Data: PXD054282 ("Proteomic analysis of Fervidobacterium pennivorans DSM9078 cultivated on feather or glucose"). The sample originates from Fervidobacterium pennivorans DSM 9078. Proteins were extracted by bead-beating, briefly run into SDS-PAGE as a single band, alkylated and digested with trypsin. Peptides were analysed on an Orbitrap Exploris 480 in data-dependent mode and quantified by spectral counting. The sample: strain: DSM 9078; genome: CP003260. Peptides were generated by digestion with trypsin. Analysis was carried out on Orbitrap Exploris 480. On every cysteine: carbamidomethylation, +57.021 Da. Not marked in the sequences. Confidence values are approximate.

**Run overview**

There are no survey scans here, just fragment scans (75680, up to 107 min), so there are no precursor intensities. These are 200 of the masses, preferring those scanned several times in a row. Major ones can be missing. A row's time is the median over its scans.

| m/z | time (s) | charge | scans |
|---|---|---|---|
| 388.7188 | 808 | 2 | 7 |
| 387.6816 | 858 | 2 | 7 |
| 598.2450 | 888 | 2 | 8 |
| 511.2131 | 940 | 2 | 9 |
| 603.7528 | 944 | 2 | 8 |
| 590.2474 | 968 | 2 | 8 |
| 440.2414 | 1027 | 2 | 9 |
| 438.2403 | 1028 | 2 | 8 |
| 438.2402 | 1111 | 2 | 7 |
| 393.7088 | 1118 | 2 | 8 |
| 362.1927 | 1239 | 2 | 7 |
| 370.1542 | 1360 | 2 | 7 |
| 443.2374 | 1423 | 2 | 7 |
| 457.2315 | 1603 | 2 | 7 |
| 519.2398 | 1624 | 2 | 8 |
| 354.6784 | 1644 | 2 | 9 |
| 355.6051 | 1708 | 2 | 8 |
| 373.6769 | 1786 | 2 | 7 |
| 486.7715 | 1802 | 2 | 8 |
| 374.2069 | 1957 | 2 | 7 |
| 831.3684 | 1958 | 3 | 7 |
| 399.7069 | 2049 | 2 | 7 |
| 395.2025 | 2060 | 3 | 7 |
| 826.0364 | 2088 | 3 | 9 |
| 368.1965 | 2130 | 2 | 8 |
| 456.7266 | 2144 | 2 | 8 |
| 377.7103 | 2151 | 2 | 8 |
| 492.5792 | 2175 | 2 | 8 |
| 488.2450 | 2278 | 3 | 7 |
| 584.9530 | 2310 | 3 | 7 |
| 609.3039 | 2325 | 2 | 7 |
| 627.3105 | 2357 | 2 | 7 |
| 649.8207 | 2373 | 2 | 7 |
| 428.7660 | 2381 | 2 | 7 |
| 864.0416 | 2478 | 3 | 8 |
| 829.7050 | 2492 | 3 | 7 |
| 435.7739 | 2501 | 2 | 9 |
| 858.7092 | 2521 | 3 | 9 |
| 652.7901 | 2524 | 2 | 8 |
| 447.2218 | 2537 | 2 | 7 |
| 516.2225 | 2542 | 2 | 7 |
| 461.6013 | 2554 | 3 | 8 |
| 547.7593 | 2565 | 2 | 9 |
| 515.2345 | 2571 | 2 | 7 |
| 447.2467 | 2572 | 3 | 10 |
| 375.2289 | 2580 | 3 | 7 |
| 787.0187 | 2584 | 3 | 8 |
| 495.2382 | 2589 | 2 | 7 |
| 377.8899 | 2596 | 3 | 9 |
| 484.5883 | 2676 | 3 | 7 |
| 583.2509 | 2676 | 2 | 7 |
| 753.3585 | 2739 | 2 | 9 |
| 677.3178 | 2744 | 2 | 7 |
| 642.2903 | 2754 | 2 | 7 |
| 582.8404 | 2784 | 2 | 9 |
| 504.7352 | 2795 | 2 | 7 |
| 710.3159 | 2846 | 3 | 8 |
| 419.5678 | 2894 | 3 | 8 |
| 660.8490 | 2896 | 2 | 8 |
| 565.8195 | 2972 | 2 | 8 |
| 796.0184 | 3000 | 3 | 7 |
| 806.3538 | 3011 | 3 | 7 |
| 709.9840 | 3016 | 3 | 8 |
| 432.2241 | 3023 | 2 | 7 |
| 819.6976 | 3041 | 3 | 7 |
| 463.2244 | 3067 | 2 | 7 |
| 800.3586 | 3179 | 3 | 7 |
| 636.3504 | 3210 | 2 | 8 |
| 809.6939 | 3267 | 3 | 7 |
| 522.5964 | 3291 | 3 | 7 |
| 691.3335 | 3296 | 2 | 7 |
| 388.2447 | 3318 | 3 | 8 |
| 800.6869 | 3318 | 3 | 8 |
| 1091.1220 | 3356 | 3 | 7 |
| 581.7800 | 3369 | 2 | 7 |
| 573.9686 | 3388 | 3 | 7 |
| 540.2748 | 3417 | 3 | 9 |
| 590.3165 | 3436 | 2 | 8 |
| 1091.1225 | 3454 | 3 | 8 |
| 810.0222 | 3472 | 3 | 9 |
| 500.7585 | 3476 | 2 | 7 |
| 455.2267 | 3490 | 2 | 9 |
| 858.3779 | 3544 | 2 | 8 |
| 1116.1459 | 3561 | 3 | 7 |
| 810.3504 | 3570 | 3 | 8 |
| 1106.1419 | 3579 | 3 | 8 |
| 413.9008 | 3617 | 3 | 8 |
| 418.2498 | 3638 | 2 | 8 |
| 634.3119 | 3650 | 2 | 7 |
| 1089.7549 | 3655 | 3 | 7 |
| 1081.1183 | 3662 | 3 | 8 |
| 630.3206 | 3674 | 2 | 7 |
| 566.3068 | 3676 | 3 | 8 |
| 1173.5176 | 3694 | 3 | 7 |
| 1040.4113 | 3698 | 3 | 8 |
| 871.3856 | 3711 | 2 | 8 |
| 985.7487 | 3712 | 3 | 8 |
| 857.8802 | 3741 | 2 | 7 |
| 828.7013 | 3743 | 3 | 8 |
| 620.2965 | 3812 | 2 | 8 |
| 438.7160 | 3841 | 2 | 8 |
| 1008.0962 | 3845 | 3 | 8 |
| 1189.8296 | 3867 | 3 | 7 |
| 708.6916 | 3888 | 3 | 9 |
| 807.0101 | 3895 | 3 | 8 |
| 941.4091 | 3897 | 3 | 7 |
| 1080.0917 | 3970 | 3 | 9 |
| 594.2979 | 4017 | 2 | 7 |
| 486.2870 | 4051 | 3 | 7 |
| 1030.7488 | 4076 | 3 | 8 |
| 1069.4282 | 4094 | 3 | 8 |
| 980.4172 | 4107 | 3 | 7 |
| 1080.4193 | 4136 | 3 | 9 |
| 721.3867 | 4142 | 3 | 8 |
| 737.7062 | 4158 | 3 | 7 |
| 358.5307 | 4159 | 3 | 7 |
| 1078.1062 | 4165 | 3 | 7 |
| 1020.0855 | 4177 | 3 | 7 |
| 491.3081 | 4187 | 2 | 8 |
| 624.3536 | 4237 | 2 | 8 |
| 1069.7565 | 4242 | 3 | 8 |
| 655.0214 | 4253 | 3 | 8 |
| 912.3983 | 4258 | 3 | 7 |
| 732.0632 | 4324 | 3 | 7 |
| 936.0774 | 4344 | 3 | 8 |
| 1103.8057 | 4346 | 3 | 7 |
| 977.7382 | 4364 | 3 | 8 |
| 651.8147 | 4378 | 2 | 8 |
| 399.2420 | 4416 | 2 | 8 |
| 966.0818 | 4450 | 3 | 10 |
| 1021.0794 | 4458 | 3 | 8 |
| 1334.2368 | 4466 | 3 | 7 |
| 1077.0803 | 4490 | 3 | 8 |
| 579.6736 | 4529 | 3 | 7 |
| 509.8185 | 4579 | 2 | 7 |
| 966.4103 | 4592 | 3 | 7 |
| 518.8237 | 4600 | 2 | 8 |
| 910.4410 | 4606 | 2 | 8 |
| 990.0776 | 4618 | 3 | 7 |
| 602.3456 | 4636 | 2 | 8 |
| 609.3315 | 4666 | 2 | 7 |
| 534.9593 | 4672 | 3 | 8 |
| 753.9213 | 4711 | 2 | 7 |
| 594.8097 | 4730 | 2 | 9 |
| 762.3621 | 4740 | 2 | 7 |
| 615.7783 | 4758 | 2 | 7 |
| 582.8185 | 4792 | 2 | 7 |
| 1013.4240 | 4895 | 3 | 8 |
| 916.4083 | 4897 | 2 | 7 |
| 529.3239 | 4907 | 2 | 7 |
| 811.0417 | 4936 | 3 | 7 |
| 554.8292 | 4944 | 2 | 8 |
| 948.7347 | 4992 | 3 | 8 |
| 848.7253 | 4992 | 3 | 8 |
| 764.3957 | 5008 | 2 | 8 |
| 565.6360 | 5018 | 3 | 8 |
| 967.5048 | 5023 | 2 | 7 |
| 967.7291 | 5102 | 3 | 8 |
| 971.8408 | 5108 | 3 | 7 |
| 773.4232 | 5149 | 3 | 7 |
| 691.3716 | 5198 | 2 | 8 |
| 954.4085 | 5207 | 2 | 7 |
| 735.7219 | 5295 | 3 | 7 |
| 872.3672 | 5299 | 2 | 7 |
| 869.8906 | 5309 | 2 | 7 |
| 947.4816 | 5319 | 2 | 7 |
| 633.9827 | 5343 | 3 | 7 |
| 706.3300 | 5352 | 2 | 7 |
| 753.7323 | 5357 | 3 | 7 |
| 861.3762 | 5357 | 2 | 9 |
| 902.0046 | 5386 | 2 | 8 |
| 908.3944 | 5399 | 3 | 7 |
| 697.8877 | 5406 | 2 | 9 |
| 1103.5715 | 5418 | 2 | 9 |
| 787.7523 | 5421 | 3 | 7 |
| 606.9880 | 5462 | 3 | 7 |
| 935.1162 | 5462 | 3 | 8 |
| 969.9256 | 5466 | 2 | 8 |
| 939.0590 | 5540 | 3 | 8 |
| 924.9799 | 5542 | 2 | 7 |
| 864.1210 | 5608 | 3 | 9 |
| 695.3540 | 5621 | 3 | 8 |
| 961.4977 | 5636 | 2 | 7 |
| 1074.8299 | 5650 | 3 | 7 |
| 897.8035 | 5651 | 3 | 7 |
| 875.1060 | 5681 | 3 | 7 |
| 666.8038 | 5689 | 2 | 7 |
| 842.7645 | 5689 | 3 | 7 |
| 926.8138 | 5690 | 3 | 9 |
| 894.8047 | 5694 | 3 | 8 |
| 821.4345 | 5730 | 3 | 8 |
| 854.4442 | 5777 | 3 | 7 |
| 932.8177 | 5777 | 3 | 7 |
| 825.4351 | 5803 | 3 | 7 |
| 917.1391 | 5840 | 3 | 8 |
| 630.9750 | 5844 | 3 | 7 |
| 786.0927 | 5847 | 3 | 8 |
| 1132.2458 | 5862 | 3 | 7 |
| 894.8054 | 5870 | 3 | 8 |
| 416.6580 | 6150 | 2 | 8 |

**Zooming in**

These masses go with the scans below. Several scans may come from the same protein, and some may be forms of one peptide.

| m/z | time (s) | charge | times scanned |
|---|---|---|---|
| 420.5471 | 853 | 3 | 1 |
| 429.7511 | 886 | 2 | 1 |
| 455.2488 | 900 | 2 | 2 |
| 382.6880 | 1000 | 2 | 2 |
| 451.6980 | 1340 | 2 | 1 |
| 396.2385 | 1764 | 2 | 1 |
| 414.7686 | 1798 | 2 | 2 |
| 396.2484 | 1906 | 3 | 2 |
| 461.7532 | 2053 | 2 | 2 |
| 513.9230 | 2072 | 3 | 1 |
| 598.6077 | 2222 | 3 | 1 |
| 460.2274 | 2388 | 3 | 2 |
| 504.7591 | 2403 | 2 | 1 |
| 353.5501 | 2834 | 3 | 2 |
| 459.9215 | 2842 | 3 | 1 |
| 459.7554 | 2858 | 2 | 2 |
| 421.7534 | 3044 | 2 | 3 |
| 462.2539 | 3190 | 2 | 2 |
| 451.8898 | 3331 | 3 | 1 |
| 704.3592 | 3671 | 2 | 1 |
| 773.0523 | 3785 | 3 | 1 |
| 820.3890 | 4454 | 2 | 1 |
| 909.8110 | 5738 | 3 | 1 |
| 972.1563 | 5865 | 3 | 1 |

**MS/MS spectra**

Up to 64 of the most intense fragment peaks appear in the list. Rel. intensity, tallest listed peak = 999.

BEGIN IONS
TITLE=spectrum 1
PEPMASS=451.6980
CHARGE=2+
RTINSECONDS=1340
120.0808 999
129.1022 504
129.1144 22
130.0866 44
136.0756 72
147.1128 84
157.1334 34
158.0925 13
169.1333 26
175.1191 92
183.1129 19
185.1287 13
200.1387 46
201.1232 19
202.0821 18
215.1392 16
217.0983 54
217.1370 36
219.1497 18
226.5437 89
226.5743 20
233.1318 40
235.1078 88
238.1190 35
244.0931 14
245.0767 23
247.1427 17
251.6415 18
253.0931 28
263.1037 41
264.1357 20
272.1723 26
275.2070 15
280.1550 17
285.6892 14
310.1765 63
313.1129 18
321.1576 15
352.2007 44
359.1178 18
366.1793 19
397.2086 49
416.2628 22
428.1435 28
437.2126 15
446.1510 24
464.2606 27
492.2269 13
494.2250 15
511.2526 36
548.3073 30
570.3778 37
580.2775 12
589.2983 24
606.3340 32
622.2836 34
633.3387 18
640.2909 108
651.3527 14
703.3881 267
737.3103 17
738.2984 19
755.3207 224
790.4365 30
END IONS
Annotated peaks: immonium F 120.08, y1-H2O 129.10, y6 755.32, y5 640.29, a2 235.11, y1 147.11, immonium Y 136.08, y2 310.18, y3 397.21, y1-NH3 130.09, b2 263.10, y4 511.25, y5-H2O 622.28, DENS internal 446.15, DE internal 245.08, y6-NH3 738.30, DEN internal 359.12, NS internal 202.08, y6-H2O 737.31, y4-NH3 494.23, EN internal 244.09
Matches: {"FDENSYK": "99%"}
Protein: pullulanase (Ferpe_1793, H9UEA3)

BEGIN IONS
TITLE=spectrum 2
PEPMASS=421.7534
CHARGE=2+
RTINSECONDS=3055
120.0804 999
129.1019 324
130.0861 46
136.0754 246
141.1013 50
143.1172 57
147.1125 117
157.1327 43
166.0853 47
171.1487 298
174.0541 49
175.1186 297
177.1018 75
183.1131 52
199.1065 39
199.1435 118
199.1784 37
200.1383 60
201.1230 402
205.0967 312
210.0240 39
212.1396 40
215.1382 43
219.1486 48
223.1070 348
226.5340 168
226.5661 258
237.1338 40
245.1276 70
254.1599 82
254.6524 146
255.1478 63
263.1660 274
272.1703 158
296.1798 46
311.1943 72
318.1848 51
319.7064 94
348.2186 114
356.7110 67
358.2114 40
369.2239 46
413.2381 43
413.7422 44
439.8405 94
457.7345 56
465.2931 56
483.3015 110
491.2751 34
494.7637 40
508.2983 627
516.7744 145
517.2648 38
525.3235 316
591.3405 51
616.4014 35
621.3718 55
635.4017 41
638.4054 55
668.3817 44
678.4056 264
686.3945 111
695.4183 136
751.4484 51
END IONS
Annotated peaks: none
Matches: none found

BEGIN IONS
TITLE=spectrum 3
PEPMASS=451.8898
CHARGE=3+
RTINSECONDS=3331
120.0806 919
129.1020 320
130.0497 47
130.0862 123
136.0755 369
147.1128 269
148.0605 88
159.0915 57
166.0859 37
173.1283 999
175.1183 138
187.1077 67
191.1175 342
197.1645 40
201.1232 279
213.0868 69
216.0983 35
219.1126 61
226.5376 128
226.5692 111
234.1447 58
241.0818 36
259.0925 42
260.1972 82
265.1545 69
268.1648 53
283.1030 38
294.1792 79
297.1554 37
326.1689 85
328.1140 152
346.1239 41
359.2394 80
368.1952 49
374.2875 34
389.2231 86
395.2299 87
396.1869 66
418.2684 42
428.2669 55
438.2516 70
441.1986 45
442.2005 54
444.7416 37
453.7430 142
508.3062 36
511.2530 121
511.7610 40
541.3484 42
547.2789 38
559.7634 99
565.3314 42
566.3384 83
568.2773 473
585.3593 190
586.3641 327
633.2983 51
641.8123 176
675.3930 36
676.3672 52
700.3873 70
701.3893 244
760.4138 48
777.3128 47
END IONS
Annotated peaks: immonium F 120.08, y9^2 568.28, a2 191.12, y10^2 641.81, y7^2 453.74, y1 175.12, y8^2 511.25, y9-NH3^2 559.76, y6^2 389.22, y3 359.24, b2 219.11, y10-NH3^2 633.30, y6-NH3 760.41, y7-H2O^2 444.74
Matches: {"AFNDEFRDALR": "99%"}
Protein: pullulanase (Ferpe_1793, H9UEA3)

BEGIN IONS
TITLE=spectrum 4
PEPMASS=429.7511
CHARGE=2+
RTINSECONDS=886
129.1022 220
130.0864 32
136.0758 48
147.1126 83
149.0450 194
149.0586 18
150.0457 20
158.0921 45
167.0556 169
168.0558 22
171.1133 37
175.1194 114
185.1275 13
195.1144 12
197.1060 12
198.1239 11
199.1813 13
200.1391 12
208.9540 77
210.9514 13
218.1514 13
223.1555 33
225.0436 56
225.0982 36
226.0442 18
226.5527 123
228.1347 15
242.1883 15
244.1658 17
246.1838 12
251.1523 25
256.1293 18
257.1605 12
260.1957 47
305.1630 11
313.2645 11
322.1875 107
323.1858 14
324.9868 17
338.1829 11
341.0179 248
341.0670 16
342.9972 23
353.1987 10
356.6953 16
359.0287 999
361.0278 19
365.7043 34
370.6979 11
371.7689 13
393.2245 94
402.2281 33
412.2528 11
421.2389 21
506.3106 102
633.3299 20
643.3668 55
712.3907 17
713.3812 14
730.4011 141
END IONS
Annotated peaks: y6 730.40, y1 175.12, y2 322.19, y4 506.31, y3 393.22, y5 643.37, y1-NH3 158.09, y6^2 365.70, parent-NH3^2 421.24, y6-H2O 712.39, y6-H2O^2 356.70, y6-NH3 713.38, SHI internal 338.18, b2-H2O 198.12, y2-NH3 305.16, b3 353.20
Matches: {"KSHIAFR": "99%"}
Protein: pullulanase (Ferpe_1793, H9UEA3)

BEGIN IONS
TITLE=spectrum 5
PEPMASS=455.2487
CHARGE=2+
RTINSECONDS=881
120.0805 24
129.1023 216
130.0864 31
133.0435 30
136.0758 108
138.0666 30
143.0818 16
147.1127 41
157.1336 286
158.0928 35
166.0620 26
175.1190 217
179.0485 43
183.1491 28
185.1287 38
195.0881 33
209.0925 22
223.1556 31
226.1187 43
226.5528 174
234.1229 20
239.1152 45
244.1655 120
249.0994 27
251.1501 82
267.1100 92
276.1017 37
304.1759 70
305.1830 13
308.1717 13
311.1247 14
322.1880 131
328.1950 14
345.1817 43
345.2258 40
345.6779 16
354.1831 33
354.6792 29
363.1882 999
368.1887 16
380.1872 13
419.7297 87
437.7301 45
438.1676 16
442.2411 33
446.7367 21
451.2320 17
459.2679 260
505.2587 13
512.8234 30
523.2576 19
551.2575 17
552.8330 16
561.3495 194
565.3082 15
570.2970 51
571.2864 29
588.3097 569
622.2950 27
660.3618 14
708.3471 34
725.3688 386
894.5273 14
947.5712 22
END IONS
Annotated peaks: y6^2 363.19, y5 588.31, y6 725.37, a2 157.13, y4 459.27, y1 175.12, b3 322.19, HE internal 267.11, y7^2 419.73, LH internal 251.15, b3-H2O 304.18, y5-H2O 570.30, HE-CO internal 239.12, b4^2 226.12, y3 345.23, b2 185.13, y1-NH3 158.09, y6-NH3 708.35, y6-H2O^2 354.18, y4-NH3 442.24, LH-CO internal 223.16, y6-NH3^2 354.68, y5-NH3 571.29, HE-H2O internal 249.10, b6 622.30, parent-NH3^2 446.74, b4 451.23, b7^2 368.19, y3-NH3 328.20
Matches: {"ALHENGIR": "99%"}
Protein: pullulanase (Ferpe_1793, H9UEA3)

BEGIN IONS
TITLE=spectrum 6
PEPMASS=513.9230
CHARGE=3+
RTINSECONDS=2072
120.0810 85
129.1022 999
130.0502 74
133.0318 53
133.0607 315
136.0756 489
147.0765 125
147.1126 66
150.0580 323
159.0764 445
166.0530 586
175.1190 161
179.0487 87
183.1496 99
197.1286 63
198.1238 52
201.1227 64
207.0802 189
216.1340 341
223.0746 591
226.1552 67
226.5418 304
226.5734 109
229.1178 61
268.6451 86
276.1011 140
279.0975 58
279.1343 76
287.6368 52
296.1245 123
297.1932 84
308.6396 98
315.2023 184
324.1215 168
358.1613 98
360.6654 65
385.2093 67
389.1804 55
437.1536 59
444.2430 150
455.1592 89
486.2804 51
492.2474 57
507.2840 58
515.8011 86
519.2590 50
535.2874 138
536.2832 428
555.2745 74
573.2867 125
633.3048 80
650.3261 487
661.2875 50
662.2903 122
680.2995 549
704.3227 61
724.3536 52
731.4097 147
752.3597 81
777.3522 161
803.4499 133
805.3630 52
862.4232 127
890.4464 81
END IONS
Annotated peaks: b6 680.30, immonium Y 136.08, y5 650.33, y4 536.28, b7 777.35, y1 175.12, y10-H2O^2 573.29, b6-H2O 662.29, y4^2 268.65, y5-NH3 633.30, b7^2 389.18, y4-NH3 519.26
Matches: {"GRYSTDPINPYTR": "90%"}
Protein: pullulanase (Ferpe_1793, H9UEA3)

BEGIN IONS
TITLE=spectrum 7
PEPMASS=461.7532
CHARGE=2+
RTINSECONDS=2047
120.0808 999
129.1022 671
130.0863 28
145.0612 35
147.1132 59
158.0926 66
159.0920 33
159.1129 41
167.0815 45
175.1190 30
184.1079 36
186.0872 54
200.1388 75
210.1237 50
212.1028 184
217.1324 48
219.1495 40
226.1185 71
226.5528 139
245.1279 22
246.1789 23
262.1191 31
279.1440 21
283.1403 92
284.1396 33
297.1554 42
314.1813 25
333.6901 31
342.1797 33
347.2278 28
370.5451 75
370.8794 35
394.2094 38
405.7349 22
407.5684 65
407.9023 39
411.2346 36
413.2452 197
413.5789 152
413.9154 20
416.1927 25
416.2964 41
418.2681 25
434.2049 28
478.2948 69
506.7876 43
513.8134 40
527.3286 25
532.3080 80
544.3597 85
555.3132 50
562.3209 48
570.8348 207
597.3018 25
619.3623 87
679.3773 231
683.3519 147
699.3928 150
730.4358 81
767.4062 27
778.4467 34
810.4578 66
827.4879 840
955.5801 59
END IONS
Annotated peaks: immonium F 120.08, y1-H2O 129.10, y6 679.38, y5 532.31, b3-H2O 226.12, y1 147.11, b2 145.06, y7 778.45, y3 347.23, y1-NH3 130.09, FNAT internal 434.20, y4 418.27, y2 246.18
Matches: {"GSVFNATVK": "99%"}
Protein: pullulanase (Ferpe_1793, H9UEA3)
Probably mixed in: FPNAKPWQIRK (3+, m/z 462.27): b2 245.13, y3 416.30, y4 544.36, y5 730.44, y6 827.49, y7 955.58

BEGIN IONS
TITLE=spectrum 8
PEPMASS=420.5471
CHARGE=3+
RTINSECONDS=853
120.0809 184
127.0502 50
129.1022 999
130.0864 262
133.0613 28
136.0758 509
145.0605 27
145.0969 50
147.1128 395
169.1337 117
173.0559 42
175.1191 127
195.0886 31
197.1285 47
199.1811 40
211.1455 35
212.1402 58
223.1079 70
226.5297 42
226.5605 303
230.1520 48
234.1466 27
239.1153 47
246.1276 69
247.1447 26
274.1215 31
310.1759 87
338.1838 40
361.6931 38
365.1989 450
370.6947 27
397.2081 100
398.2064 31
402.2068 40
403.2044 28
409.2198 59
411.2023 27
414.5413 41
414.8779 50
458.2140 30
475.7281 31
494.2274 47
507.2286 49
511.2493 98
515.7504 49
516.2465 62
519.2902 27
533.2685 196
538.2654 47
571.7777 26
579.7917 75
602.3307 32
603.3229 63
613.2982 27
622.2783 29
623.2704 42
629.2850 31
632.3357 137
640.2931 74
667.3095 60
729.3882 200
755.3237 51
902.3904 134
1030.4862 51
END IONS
Against scan 1, the neutral mass is about 357.24 Da heavier. Shared peaks include scan 1's y1, y2, y3, y4, y5 and y6.
Annotated peaks: y1-H2O 129.10, immonium Y 136.08, y1 147.11, y1-NH3 130.09, immonium F 120.08, y7 902.39, y3 397.21, y4 511.25, y2 310.18, y9^2 579.79, y5 640.29, b5-NH3 603.32, b2-H2O 212.14, y8 1030.49, y6 755.32, parent-NH3^3 414.88, y8^2 515.75, y8-NH3^2 507.23, b2 230.15, y4-NH3 494.23, y5-NH3 623.27, parent-H2O^3 414.54, b5-H2O 602.33, b8^2 475.73, y5-H2O 622.28, KKFD internal 519.29
Matches: {"TKKFDENSYK": "99%"}
Protein: pullulanase (Ferpe_1793, H9UEA3)

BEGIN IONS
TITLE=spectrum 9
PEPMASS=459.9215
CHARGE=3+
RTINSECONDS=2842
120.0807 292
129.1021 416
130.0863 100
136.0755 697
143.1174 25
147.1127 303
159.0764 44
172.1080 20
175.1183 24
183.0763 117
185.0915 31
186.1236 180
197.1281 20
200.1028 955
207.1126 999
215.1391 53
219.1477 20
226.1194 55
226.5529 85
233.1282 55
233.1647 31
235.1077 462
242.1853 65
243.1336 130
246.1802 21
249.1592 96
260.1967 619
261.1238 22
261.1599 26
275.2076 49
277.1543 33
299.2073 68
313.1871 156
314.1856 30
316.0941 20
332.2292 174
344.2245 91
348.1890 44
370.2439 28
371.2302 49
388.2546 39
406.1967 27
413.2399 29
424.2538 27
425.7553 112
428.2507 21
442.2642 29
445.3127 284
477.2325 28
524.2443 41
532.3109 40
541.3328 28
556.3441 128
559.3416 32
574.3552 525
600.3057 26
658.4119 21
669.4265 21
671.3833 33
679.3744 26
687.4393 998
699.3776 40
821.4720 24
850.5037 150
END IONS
Against scan 7, the neutral mass is about 455.25 Da heavier. Shared peaks include scan 7's y1, y2, y5 and y6. Shifted by that mass: scan 7's b2 to 600.31 (b6 here).
Annotated peaks: y1-H2O 129.10, y1 147.11, immonium F 120.08, y1-NH3 130.09, a2 159.08, y5 532.31, b7 699.38, a7 671.38, y6 679.37, b6 600.31, y2 246.18
Matches: {"DALRGSVFNATVK": "90%"}
Protein: pullulanase (Ferpe_1793, H9UEA3)

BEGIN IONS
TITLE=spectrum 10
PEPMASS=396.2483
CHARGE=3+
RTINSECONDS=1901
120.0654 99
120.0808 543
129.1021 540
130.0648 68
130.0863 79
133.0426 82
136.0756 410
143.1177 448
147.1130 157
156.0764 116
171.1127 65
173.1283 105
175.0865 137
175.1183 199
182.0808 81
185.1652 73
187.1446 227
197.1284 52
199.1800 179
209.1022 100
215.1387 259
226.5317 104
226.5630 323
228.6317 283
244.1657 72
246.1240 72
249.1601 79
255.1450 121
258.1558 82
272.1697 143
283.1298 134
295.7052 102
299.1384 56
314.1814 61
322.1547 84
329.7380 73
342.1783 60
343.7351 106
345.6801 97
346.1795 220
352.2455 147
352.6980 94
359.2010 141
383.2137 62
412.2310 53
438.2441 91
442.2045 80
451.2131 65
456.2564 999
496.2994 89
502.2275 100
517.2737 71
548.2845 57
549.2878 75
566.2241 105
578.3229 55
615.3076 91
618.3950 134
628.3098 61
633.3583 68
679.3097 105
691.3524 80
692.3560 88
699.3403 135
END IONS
Annotated peaks: y4 456.26, immonium F 120.08, b2^2 129.10, y4^2 228.63, y1 175.12, y2 272.17, y3 359.20, b5 618.40, y2-NH3 255.15, y4-H2O 438.24, y3-NH3 342.18
Matches: {"KKLTFLPSPR": "99%"}
Protein: pullulanase (Ferpe_1793, H9UEA3)

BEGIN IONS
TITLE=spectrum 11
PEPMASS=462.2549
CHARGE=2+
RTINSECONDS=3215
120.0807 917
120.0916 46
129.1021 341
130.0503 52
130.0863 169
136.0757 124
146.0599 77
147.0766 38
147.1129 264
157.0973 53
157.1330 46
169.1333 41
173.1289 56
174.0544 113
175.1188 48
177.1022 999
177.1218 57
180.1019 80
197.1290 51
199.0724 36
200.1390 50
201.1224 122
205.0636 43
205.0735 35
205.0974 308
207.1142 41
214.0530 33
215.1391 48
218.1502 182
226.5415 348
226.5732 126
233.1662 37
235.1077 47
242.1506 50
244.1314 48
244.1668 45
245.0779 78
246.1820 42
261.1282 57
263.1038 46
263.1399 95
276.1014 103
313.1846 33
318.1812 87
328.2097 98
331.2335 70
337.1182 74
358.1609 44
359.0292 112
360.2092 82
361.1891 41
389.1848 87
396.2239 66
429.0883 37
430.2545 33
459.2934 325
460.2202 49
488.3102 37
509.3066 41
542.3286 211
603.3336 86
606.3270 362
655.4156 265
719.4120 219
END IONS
Annotated peaks: a2 177.10, immonium F 120.08, y6 606.33, y1-H2O 129.10, y5 459.29, b2 205.10, y7-CH4SO 655.42, y1 147.11, y7 719.41, y6-CH4SO 542.33, y2 218.15, y1-NH3 130.09, y2-NH3 201.12, M(+15.99)GA internal 276.10, y7-CH4SO^2 328.21, LM(+15.99)GA internal 389.18, b3 318.18, y7^2 360.21, y3 331.23, LM(+15.99) internal 261.13, GAL internal 242.15, y2-H2O 200.14, M(+15.99)G internal 205.06, parent-CH4SO^2 430.25, GALA internal 313.18
Matches: {"GFLM(+15.99)GALAK": "99%"}
Protein: pullulanase (Ferpe_1793, H9UEA3)

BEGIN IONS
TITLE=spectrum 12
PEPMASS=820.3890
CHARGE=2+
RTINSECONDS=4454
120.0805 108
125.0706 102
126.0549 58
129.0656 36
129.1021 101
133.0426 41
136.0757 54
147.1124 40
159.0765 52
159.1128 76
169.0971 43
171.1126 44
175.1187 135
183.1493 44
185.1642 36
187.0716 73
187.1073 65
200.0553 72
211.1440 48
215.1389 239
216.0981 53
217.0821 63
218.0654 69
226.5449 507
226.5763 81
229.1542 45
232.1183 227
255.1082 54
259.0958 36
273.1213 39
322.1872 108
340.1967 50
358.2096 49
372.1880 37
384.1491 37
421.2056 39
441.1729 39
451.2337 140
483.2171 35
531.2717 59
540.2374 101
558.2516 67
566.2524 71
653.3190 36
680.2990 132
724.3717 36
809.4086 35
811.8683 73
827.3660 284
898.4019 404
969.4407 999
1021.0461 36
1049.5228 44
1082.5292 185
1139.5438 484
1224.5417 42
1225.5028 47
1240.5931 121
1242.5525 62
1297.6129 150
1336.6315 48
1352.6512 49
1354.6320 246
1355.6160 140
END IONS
Annotated peaks: y8 969.44, y10 1139.54, y7 898.40, y6 827.37, y13 1354.63, y9 1082.53, y12 1297.61, y3 451.23, y1 175.12, y5 680.30, y11 1240.59, immonium F 120.08, y2 322.19, b7-H2O 540.24, b2 187.07, parent-NH3^2 811.87, y4 566.25, b7 558.25, GGT internal 216.10, a2 159.08, y13-H2O 1336.63, GI internal 171.11, GGTG internal 273.12, b8-H2O 653.32, b6-H2O 483.22
Matches: {"ADVGGTGIAAFNDEFR": "99%"}
Protein: pullulanase (Ferpe_1793, H9UEA3)

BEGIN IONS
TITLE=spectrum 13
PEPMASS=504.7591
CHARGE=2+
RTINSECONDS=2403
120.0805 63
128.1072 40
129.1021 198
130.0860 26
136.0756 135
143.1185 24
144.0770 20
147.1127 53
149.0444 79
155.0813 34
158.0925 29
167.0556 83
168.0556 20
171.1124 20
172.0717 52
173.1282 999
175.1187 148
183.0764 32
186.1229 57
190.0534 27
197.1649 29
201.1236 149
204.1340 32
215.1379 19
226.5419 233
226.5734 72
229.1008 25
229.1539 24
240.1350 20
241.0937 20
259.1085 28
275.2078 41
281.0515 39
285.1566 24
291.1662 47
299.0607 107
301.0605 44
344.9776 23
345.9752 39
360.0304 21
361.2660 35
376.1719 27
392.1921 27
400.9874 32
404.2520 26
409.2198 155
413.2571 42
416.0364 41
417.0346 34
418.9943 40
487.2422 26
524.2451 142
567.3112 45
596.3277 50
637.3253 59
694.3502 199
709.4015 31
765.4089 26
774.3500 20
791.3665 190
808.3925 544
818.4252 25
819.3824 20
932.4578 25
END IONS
Annotated peaks: a2 173.13, y7 808.39, y6 694.35, y7-NH3 791.37, y3 409.22, b2 201.12, y1 175.12, y4 524.25, immonium Y 136.08, y5 637.33, NG internal 172.07, y1-NH3 158.09, y3-NH3 392.19, ING internal 285.16, GL-CO internal 143.12, NG-CO internal 144.08, GL internal 171.11
Matches: {"SINGLDYAR": "99%"}
Protein: pullulanase (Ferpe_1793, H9UEA3)

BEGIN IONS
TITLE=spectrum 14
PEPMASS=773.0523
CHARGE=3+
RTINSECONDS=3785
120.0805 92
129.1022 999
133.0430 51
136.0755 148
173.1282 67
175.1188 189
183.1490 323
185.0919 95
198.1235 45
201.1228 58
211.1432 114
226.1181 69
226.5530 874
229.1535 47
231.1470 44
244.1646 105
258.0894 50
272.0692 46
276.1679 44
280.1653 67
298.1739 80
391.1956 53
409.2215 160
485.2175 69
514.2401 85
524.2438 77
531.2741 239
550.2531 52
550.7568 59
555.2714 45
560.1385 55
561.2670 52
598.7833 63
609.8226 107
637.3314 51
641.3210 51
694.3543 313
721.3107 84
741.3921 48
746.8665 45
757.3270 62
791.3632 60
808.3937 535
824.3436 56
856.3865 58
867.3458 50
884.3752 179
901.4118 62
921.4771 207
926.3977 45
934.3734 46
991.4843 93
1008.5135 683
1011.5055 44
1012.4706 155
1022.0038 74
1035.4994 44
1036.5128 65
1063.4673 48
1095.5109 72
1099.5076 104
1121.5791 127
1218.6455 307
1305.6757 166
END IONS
Compared with scan 13, the neutral mass is about 1308.63 Da heavier. Shared peaks include scan 13's y1, y3, y4, y5, y6 and y7.
Annotated peaks: y9 1008.51, y7 808.39, PI-CO internal 183.15, y6 694.35, y11 1218.65, y8 921.48, y1 175.12, b7 884.38, y12 1305.68, y3 409.22, b8 1012.47, immonium Y 136.08, y10 1121.58, PI internal 211.14, y11^2 609.82, b9 1099.51, SP internal 185.09, y9-NH3 991.48, immonium F 120.08, b6 721.31, SPI internal 298.17, y4 524.24, SPI-H2O internal 280.17, IS-CO internal 173.13, b18^2 1036.51, b10^2 598.78, y7-NH3 791.36, b9^2 iso1 550.76, IS internal 201.12, a7 856.39, b3 391.20, b9^2 550.25, y5 637.33, b7-NH3 867.35, b13-NH3^2 746.87, b2 276.17
Matches: {"KFDENSYKSPISINGLDYAR": "99%"}
Protein: pullulanase (Ferpe_1793, H9UEA3)

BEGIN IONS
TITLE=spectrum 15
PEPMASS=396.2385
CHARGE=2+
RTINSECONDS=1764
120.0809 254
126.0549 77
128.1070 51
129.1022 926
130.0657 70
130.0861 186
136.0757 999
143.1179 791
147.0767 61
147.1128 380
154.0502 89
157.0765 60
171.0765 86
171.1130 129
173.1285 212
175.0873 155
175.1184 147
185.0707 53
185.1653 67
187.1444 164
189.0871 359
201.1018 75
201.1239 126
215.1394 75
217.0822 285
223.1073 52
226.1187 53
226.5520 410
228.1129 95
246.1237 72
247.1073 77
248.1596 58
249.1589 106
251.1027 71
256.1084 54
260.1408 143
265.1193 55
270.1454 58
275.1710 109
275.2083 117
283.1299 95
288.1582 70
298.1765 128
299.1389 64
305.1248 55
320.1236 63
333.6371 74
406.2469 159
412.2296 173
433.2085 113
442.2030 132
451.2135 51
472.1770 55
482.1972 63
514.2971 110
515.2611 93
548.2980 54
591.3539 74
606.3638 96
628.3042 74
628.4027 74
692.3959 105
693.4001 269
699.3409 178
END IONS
Annotated peaks: y1-H2O 129.10, y1 147.11, a2 173.13, y1-NH3 130.09, b2 201.12, y6 692.40, y6-CH4SO 628.40, y5 591.35
Matches: {"VTM(+15.99)LAIK": "40%"}
Protein: pullulanase (Ferpe_1793, H9UEA3), if the peptide is right

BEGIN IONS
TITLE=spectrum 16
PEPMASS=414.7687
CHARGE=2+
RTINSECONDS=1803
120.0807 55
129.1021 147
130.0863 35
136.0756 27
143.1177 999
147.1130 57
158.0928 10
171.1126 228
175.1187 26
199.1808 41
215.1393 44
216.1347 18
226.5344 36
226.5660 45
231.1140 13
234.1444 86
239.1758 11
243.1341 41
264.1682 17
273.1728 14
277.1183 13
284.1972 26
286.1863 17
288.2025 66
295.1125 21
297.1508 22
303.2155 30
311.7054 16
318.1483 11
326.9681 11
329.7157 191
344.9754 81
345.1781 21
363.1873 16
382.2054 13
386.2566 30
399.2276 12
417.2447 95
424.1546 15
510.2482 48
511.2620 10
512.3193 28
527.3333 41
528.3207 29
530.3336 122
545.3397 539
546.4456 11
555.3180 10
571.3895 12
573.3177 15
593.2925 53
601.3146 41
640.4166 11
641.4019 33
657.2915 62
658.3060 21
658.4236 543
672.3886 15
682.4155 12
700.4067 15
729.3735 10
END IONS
Annotated peaks: a2 143.12, y5 658.42, y4 545.34, b2 171.11, y5^2 329.72, y1-H2O 129.10, y1 147.11, IE-CO internal 215.14, IE internal 243.13, y4-H2O 527.33, y1-NH3 130.09, y5-NH3 641.40, y6^2 386.26, y2 303.22, y4-NH3 528.32, IELR internal 512.32, b3 284.20, y2-NH3 286.19, y4-H2O^2 264.17, y4^2 273.17, b6 682.42, y5-H2O 640.42
Matches: {"GLIELRK": "65%"}
Protein: pullulanase (Ferpe_1793, H9UEA3), if the peptide is right

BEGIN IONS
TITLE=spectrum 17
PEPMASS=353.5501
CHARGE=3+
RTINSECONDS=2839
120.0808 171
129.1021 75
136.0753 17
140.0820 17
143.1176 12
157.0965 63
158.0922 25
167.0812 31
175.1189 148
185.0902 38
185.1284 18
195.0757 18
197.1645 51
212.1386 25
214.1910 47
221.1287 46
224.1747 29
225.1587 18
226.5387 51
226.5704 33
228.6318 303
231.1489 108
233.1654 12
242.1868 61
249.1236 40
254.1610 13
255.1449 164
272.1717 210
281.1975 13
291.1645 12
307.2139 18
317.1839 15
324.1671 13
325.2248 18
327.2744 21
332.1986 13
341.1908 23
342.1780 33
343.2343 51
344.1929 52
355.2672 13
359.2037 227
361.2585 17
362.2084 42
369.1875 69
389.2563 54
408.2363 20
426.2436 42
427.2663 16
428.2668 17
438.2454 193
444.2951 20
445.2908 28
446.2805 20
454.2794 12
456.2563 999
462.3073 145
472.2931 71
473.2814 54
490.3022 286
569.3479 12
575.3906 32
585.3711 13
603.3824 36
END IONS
Relative to scan 10, this peptide measures about 128.09 Da lighter. Recurring here: that scan's y1, y2, y3, y4 and y4^2. Moved by the same mass: scan 10's b5 to 490.30 (b4 here).
Annotated peaks: y4 456.26, y4^2 228.63, b4 490.30, y3 359.20, y2 272.17, y4-H2O 438.25, immonium F 120.08, y2-NH3 255.14, y1 175.12, a4 462.31, b4-H2O 472.29, PS-CO internal 157.10, b2 242.19, b3 343.23, a2 214.19, TF-CO internal 221.13, LTF internal 362.21, TF internal 249.12, PS internal 185.09, b5 603.38, y3-NH3 342.18, a5 575.39, PS-H2O internal 167.08, b2-H2O 224.17, y1-NH3 158.09, y3-H2O 341.19, b2-NH3 225.16, b3-H2O 325.22, b5-H2O 585.37, y2-H2O 254.16
Matches: {"KLTFLPSPR": "99%"}
Protein: pullulanase (Ferpe_1793, H9UEA3)

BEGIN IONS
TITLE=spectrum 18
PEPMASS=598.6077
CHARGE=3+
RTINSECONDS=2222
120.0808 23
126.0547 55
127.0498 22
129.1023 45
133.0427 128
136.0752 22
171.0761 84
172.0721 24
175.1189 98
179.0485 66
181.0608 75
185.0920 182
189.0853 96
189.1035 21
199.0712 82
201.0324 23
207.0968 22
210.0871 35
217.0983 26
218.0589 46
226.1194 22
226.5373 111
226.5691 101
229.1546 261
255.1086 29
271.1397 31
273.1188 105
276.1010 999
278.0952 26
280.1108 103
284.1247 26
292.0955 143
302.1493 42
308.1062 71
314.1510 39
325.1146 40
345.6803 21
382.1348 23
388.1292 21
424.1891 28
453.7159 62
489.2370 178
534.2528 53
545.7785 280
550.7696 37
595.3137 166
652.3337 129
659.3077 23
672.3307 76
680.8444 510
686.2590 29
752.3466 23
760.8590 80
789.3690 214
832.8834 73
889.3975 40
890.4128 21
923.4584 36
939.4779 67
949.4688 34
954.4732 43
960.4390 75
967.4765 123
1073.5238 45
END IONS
Annotated peaks: y12^2 680.84, y9^2 545.78, y14^2 789.37, y8^2 489.24, y10^2 595.31, y11^2 652.33, immonium C(cam) 133.04, y1 175.12, a2 189.09, b2-H2O 199.07, y13^2 760.86, y12-NH3^2 672.33, y8-NH3 960.44, y15^2 832.88, y7^2 453.72, y4 534.25, y9-NH3 1073.52, y7-NH3 889.40, GNV internal 271.14, b7-H2O 686.26, y13-NH3^2 752.35, y5^2 345.68
Matches: {"ESGCGNVIASERPMMR": "99%"}
Protein: pullulanase (Ferpe_1793, H9UEA3)

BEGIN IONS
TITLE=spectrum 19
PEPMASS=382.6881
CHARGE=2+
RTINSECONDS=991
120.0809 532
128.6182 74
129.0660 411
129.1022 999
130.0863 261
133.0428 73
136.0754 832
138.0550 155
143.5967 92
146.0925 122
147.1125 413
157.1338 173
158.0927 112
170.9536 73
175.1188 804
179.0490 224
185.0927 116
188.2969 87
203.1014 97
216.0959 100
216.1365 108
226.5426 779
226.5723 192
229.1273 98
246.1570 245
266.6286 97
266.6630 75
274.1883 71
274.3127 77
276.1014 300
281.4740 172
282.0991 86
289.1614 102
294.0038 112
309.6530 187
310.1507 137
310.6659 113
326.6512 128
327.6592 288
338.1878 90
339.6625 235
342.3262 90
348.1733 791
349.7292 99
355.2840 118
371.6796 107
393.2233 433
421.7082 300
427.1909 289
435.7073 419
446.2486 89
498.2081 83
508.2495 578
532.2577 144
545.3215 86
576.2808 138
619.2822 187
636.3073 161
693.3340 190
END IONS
Annotated peaks: y1 175.12, y4 508.25, immonium F 120.08, y3 393.22, b2 129.07, y2 246.16, y6 693.33, y5-NH3 619.28, y5-H2O^2 309.65, y5 636.31, y5-NH3^2 310.15, y1-NH3 158.09, a3 229.13
Matches: {"AGQDFAR": "99%"}
Protein: pullulanase (Ferpe_1793, H9UEA3)

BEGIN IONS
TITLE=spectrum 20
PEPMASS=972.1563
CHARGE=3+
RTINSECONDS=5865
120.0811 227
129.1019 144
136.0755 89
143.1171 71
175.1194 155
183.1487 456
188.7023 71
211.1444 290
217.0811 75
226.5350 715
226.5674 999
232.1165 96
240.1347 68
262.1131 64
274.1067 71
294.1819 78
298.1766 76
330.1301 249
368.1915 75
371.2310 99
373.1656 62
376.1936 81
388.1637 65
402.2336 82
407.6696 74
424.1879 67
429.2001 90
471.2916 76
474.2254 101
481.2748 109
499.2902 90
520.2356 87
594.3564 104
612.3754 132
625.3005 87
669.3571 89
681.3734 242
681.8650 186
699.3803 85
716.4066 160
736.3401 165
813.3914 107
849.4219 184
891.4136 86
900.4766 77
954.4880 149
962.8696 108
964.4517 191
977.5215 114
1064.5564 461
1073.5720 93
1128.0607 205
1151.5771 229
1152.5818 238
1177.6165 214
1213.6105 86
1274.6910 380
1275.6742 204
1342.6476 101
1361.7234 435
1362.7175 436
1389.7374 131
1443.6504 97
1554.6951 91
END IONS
Annotated peaks: none
Matches: none found

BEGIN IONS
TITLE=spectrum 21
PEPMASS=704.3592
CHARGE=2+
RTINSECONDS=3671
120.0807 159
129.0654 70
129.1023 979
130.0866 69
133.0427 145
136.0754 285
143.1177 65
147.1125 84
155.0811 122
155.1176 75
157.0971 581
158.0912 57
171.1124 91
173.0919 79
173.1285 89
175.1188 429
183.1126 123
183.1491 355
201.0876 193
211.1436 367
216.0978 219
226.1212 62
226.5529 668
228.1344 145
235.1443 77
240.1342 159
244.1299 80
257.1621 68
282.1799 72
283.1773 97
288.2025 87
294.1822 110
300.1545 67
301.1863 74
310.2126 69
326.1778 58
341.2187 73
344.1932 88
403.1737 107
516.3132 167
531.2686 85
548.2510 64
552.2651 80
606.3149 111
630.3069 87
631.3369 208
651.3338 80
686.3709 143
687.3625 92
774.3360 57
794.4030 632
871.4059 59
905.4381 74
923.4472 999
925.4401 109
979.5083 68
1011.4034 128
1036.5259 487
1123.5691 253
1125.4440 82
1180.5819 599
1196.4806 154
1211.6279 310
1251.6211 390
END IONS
Annotated peaks: y7 923.45, a2 129.10, y6 794.40, y10 1180.58, b2 157.10, y8 1036.53, y1 175.12, y11 1251.62, immonium Y 136.08, y9 1123.57, AGS internal 216.10, y5 631.34, y4 516.31, b3 228.13, VA internal 171.11, y2 288.20, y7-H2O 905.44, AG internal 129.07, VA-CO internal 143.12, y1-NH3 158.09
Matches: {"GVAGSIEYDEVIR": "99%"}
Protein: pullulanase (Ferpe_1793, H9UEA3)

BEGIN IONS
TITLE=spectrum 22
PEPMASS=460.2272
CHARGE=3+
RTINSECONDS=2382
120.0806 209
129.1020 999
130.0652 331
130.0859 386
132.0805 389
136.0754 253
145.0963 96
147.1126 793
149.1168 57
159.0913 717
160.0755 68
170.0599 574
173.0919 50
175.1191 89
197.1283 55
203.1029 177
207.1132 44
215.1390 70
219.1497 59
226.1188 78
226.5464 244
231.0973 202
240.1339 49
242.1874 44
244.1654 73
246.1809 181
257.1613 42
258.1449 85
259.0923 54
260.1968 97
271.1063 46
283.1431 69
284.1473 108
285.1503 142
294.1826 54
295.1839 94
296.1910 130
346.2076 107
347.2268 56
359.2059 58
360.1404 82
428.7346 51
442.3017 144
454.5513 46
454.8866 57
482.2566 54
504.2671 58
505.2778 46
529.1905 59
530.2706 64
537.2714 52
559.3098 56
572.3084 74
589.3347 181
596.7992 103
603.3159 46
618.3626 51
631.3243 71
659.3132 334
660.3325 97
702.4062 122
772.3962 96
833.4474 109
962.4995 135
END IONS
Annotated peaks: y1-H2O 129.10, y1 147.11, immonium W 159.09, y1-NH3 130.09, y5 589.33, y8 962.50, y6 702.41, y7 833.45, y3 346.21, y10^2 596.80, y2-NH3 258.14, TEE internal 360.14, y5-NH3 572.31, parent-NH3^3 iso1 454.89, y9-H2O^2 537.27, parent-NH3^3 454.55, y2-H2O 257.16
Matches: {"WTEEMLKDAQK": "99%"}
Protein: pullulanase (Ferpe_1793, H9UEA3)

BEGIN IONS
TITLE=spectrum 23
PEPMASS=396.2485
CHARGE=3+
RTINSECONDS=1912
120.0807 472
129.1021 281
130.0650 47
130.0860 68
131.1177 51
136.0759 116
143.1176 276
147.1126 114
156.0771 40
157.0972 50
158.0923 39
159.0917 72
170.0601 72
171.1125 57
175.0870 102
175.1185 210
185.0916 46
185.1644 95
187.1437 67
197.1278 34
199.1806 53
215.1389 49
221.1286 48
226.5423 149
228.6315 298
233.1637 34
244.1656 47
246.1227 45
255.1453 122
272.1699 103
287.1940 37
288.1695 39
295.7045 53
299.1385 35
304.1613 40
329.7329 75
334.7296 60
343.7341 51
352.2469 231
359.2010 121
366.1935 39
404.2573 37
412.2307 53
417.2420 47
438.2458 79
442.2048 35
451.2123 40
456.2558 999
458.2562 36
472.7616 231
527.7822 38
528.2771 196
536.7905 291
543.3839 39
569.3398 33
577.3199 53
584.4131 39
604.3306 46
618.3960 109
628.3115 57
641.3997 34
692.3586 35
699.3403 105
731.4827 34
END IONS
The same precursor as scan 10 and at about the same time. The peaks in common include scan 10's b2^2, b5, y1, y2, y3, y4 and y4^2.
Annotated peaks: y4 456.26, immonium F 120.08, y4^2 228.63, b2^2 129.10, y1 175.12, y2-NH3 255.15, y3 359.20, b5 618.40, y2 272.17, y4-H2O 438.25, LT-CO internal 187.14, PS-CO internal 157.10, LT internal 215.14, PS internal 185.09, y1-NH3 158.09, LT-H2O internal 197.13, b6 731.48, y5 569.34
Matches: {"KKLTFLPSPR": "99%"}
Protein: pullulanase (Ferpe_1793, H9UEA3)

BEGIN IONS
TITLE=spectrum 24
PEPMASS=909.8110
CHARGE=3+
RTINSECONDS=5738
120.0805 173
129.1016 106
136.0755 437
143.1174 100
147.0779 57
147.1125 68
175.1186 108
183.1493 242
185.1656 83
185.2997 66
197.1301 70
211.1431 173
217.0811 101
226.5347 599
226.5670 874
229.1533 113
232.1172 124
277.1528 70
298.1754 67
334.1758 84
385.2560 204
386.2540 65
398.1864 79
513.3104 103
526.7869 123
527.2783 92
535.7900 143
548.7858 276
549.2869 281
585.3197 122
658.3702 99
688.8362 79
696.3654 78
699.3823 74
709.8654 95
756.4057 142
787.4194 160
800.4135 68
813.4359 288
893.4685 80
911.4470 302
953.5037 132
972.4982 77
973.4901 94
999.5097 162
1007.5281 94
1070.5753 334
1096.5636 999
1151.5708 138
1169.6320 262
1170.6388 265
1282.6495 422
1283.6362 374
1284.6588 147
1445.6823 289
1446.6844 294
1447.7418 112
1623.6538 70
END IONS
Annotated peaks: y10 1096.56, immonium Y 136.08, y12 1282.65, b10 1070.58, y13 iso1 1446.68, y13 1445.68, y8 813.44, y10^2 iso1 549.29, y10^2 548.79, b11 iso1 1170.64, b11 1169.63, PI-CO internal 183.15, y3 385.26, PI internal 211.14, y9 999.51, b7 787.42, b10^2 535.79, y7 756.41, b9-H2O 953.50, b10-H2O^2 526.79, b11^2 585.32, y1 175.12, y5 513.31, b2 217.08, b6 658.37, b5-H2O 527.28, LYG internal 334.18, y6 699.38, LY internal 277.15
Matches: {"SELSKIEPSVVLYGEPWGGWGAPIR": "99%"}
Protein: pullulanase (Ferpe_1793, H9UEA3)

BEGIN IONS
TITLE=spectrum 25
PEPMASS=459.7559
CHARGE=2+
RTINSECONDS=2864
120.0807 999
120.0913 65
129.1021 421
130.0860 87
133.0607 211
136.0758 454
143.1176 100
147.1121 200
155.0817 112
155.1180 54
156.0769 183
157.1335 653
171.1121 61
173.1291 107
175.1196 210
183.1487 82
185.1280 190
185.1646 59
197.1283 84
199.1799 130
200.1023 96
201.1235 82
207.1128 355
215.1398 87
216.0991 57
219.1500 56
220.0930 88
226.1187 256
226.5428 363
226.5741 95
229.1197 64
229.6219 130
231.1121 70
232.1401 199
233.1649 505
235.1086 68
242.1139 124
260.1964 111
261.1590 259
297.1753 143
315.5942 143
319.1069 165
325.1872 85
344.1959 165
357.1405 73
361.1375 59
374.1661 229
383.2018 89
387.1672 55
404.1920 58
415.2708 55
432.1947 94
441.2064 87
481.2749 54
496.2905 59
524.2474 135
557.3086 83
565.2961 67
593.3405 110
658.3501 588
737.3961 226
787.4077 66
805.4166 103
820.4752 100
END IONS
Annotated peaks: immonium F 120.08, y6 658.35, a2 233.16, b2 261.16, y1 175.12, y2 232.14, b3-H2O 344.20, y4^2 229.62, y7 805.42, y4-NH3 441.21, y5 557.31, y7-H2O 787.41
Matches: {"LFTVPEGR": "99%"}
Protein: pullulanase (Ferpe_1793, H9UEA3)

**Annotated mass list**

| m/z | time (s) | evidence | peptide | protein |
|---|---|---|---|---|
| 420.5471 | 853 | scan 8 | TKKFDENSYK | pullulanase (H9UEA3) |
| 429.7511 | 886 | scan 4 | KSHIAFR | pullulanase (H9UEA3) |
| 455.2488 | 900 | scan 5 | ALHENGIR | pullulanase (H9UEA3) |
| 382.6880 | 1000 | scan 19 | AGQDFAR | pullulanase (H9UEA3) |
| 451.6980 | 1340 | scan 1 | FDENSYK | pullulanase (H9UEA3) |
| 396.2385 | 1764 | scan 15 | VTM(+15.99)LAIK (only a guess) | pullulanase (H9UEA3), if the peptide is right |
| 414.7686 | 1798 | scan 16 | GLIELRK (uncertain) | pullulanase (H9UEA3), if the peptide is right |
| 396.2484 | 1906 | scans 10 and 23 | KKLTFLPSPR | pullulanase (H9UEA3) |
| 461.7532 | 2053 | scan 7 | GSVFNATVK | pullulanase (H9UEA3) |
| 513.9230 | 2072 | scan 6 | GRYSTDPINPYTR | pullulanase (H9UEA3) |
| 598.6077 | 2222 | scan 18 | ESGCGNVIASERPMMR | pullulanase (H9UEA3) |
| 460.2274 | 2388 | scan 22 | WTEEMLKDAQK | pullulanase (H9UEA3) |
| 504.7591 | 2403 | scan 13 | SINGLDYAR | pullulanase (H9UEA3) |
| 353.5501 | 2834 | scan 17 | KLTFLPSPR | pullulanase (H9UEA3) |
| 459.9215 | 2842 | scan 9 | DALRGSVFNATVK | pullulanase (H9UEA3) |
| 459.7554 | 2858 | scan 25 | LFTVPEGR | pullulanase (H9UEA3) |
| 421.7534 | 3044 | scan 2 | no label | - |
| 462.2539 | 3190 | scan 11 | GFLM(+15.99)GALAK | pullulanase (H9UEA3) |
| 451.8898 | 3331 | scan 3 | AFNDEFRDALR | pullulanase (H9UEA3) |
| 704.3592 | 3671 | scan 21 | GVAGSIEYDEVIR | pullulanase (H9UEA3) |
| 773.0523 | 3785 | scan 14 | KFDENSYKSPISINGLDYAR | pullulanase (H9UEA3) |
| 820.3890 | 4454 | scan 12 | ADVGGTGIAAFNDEFR | pullulanase (H9UEA3) |
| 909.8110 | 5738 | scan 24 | SELSKIEPSVVLYGEPWGGWGAPIR | pullulanase (H9UEA3) |
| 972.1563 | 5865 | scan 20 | no label | - |

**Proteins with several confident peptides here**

- Scans 1, 3, 4, 5, 6, 7, 8, 9, 10, 11, 12, 13, 14, 17, 18, 19, 21, 22, 23, 24 and 25: 20 peptides of pullulanase (Ferpe_1793, H9UEA3). These scans cover residues 432-450, 460-467, 506-521, 558-582, 586-623, 630-642, 679-689, 706-734, 753-759 and 768-777 of its 849 residues. Scans 15 and 16 may belong here too.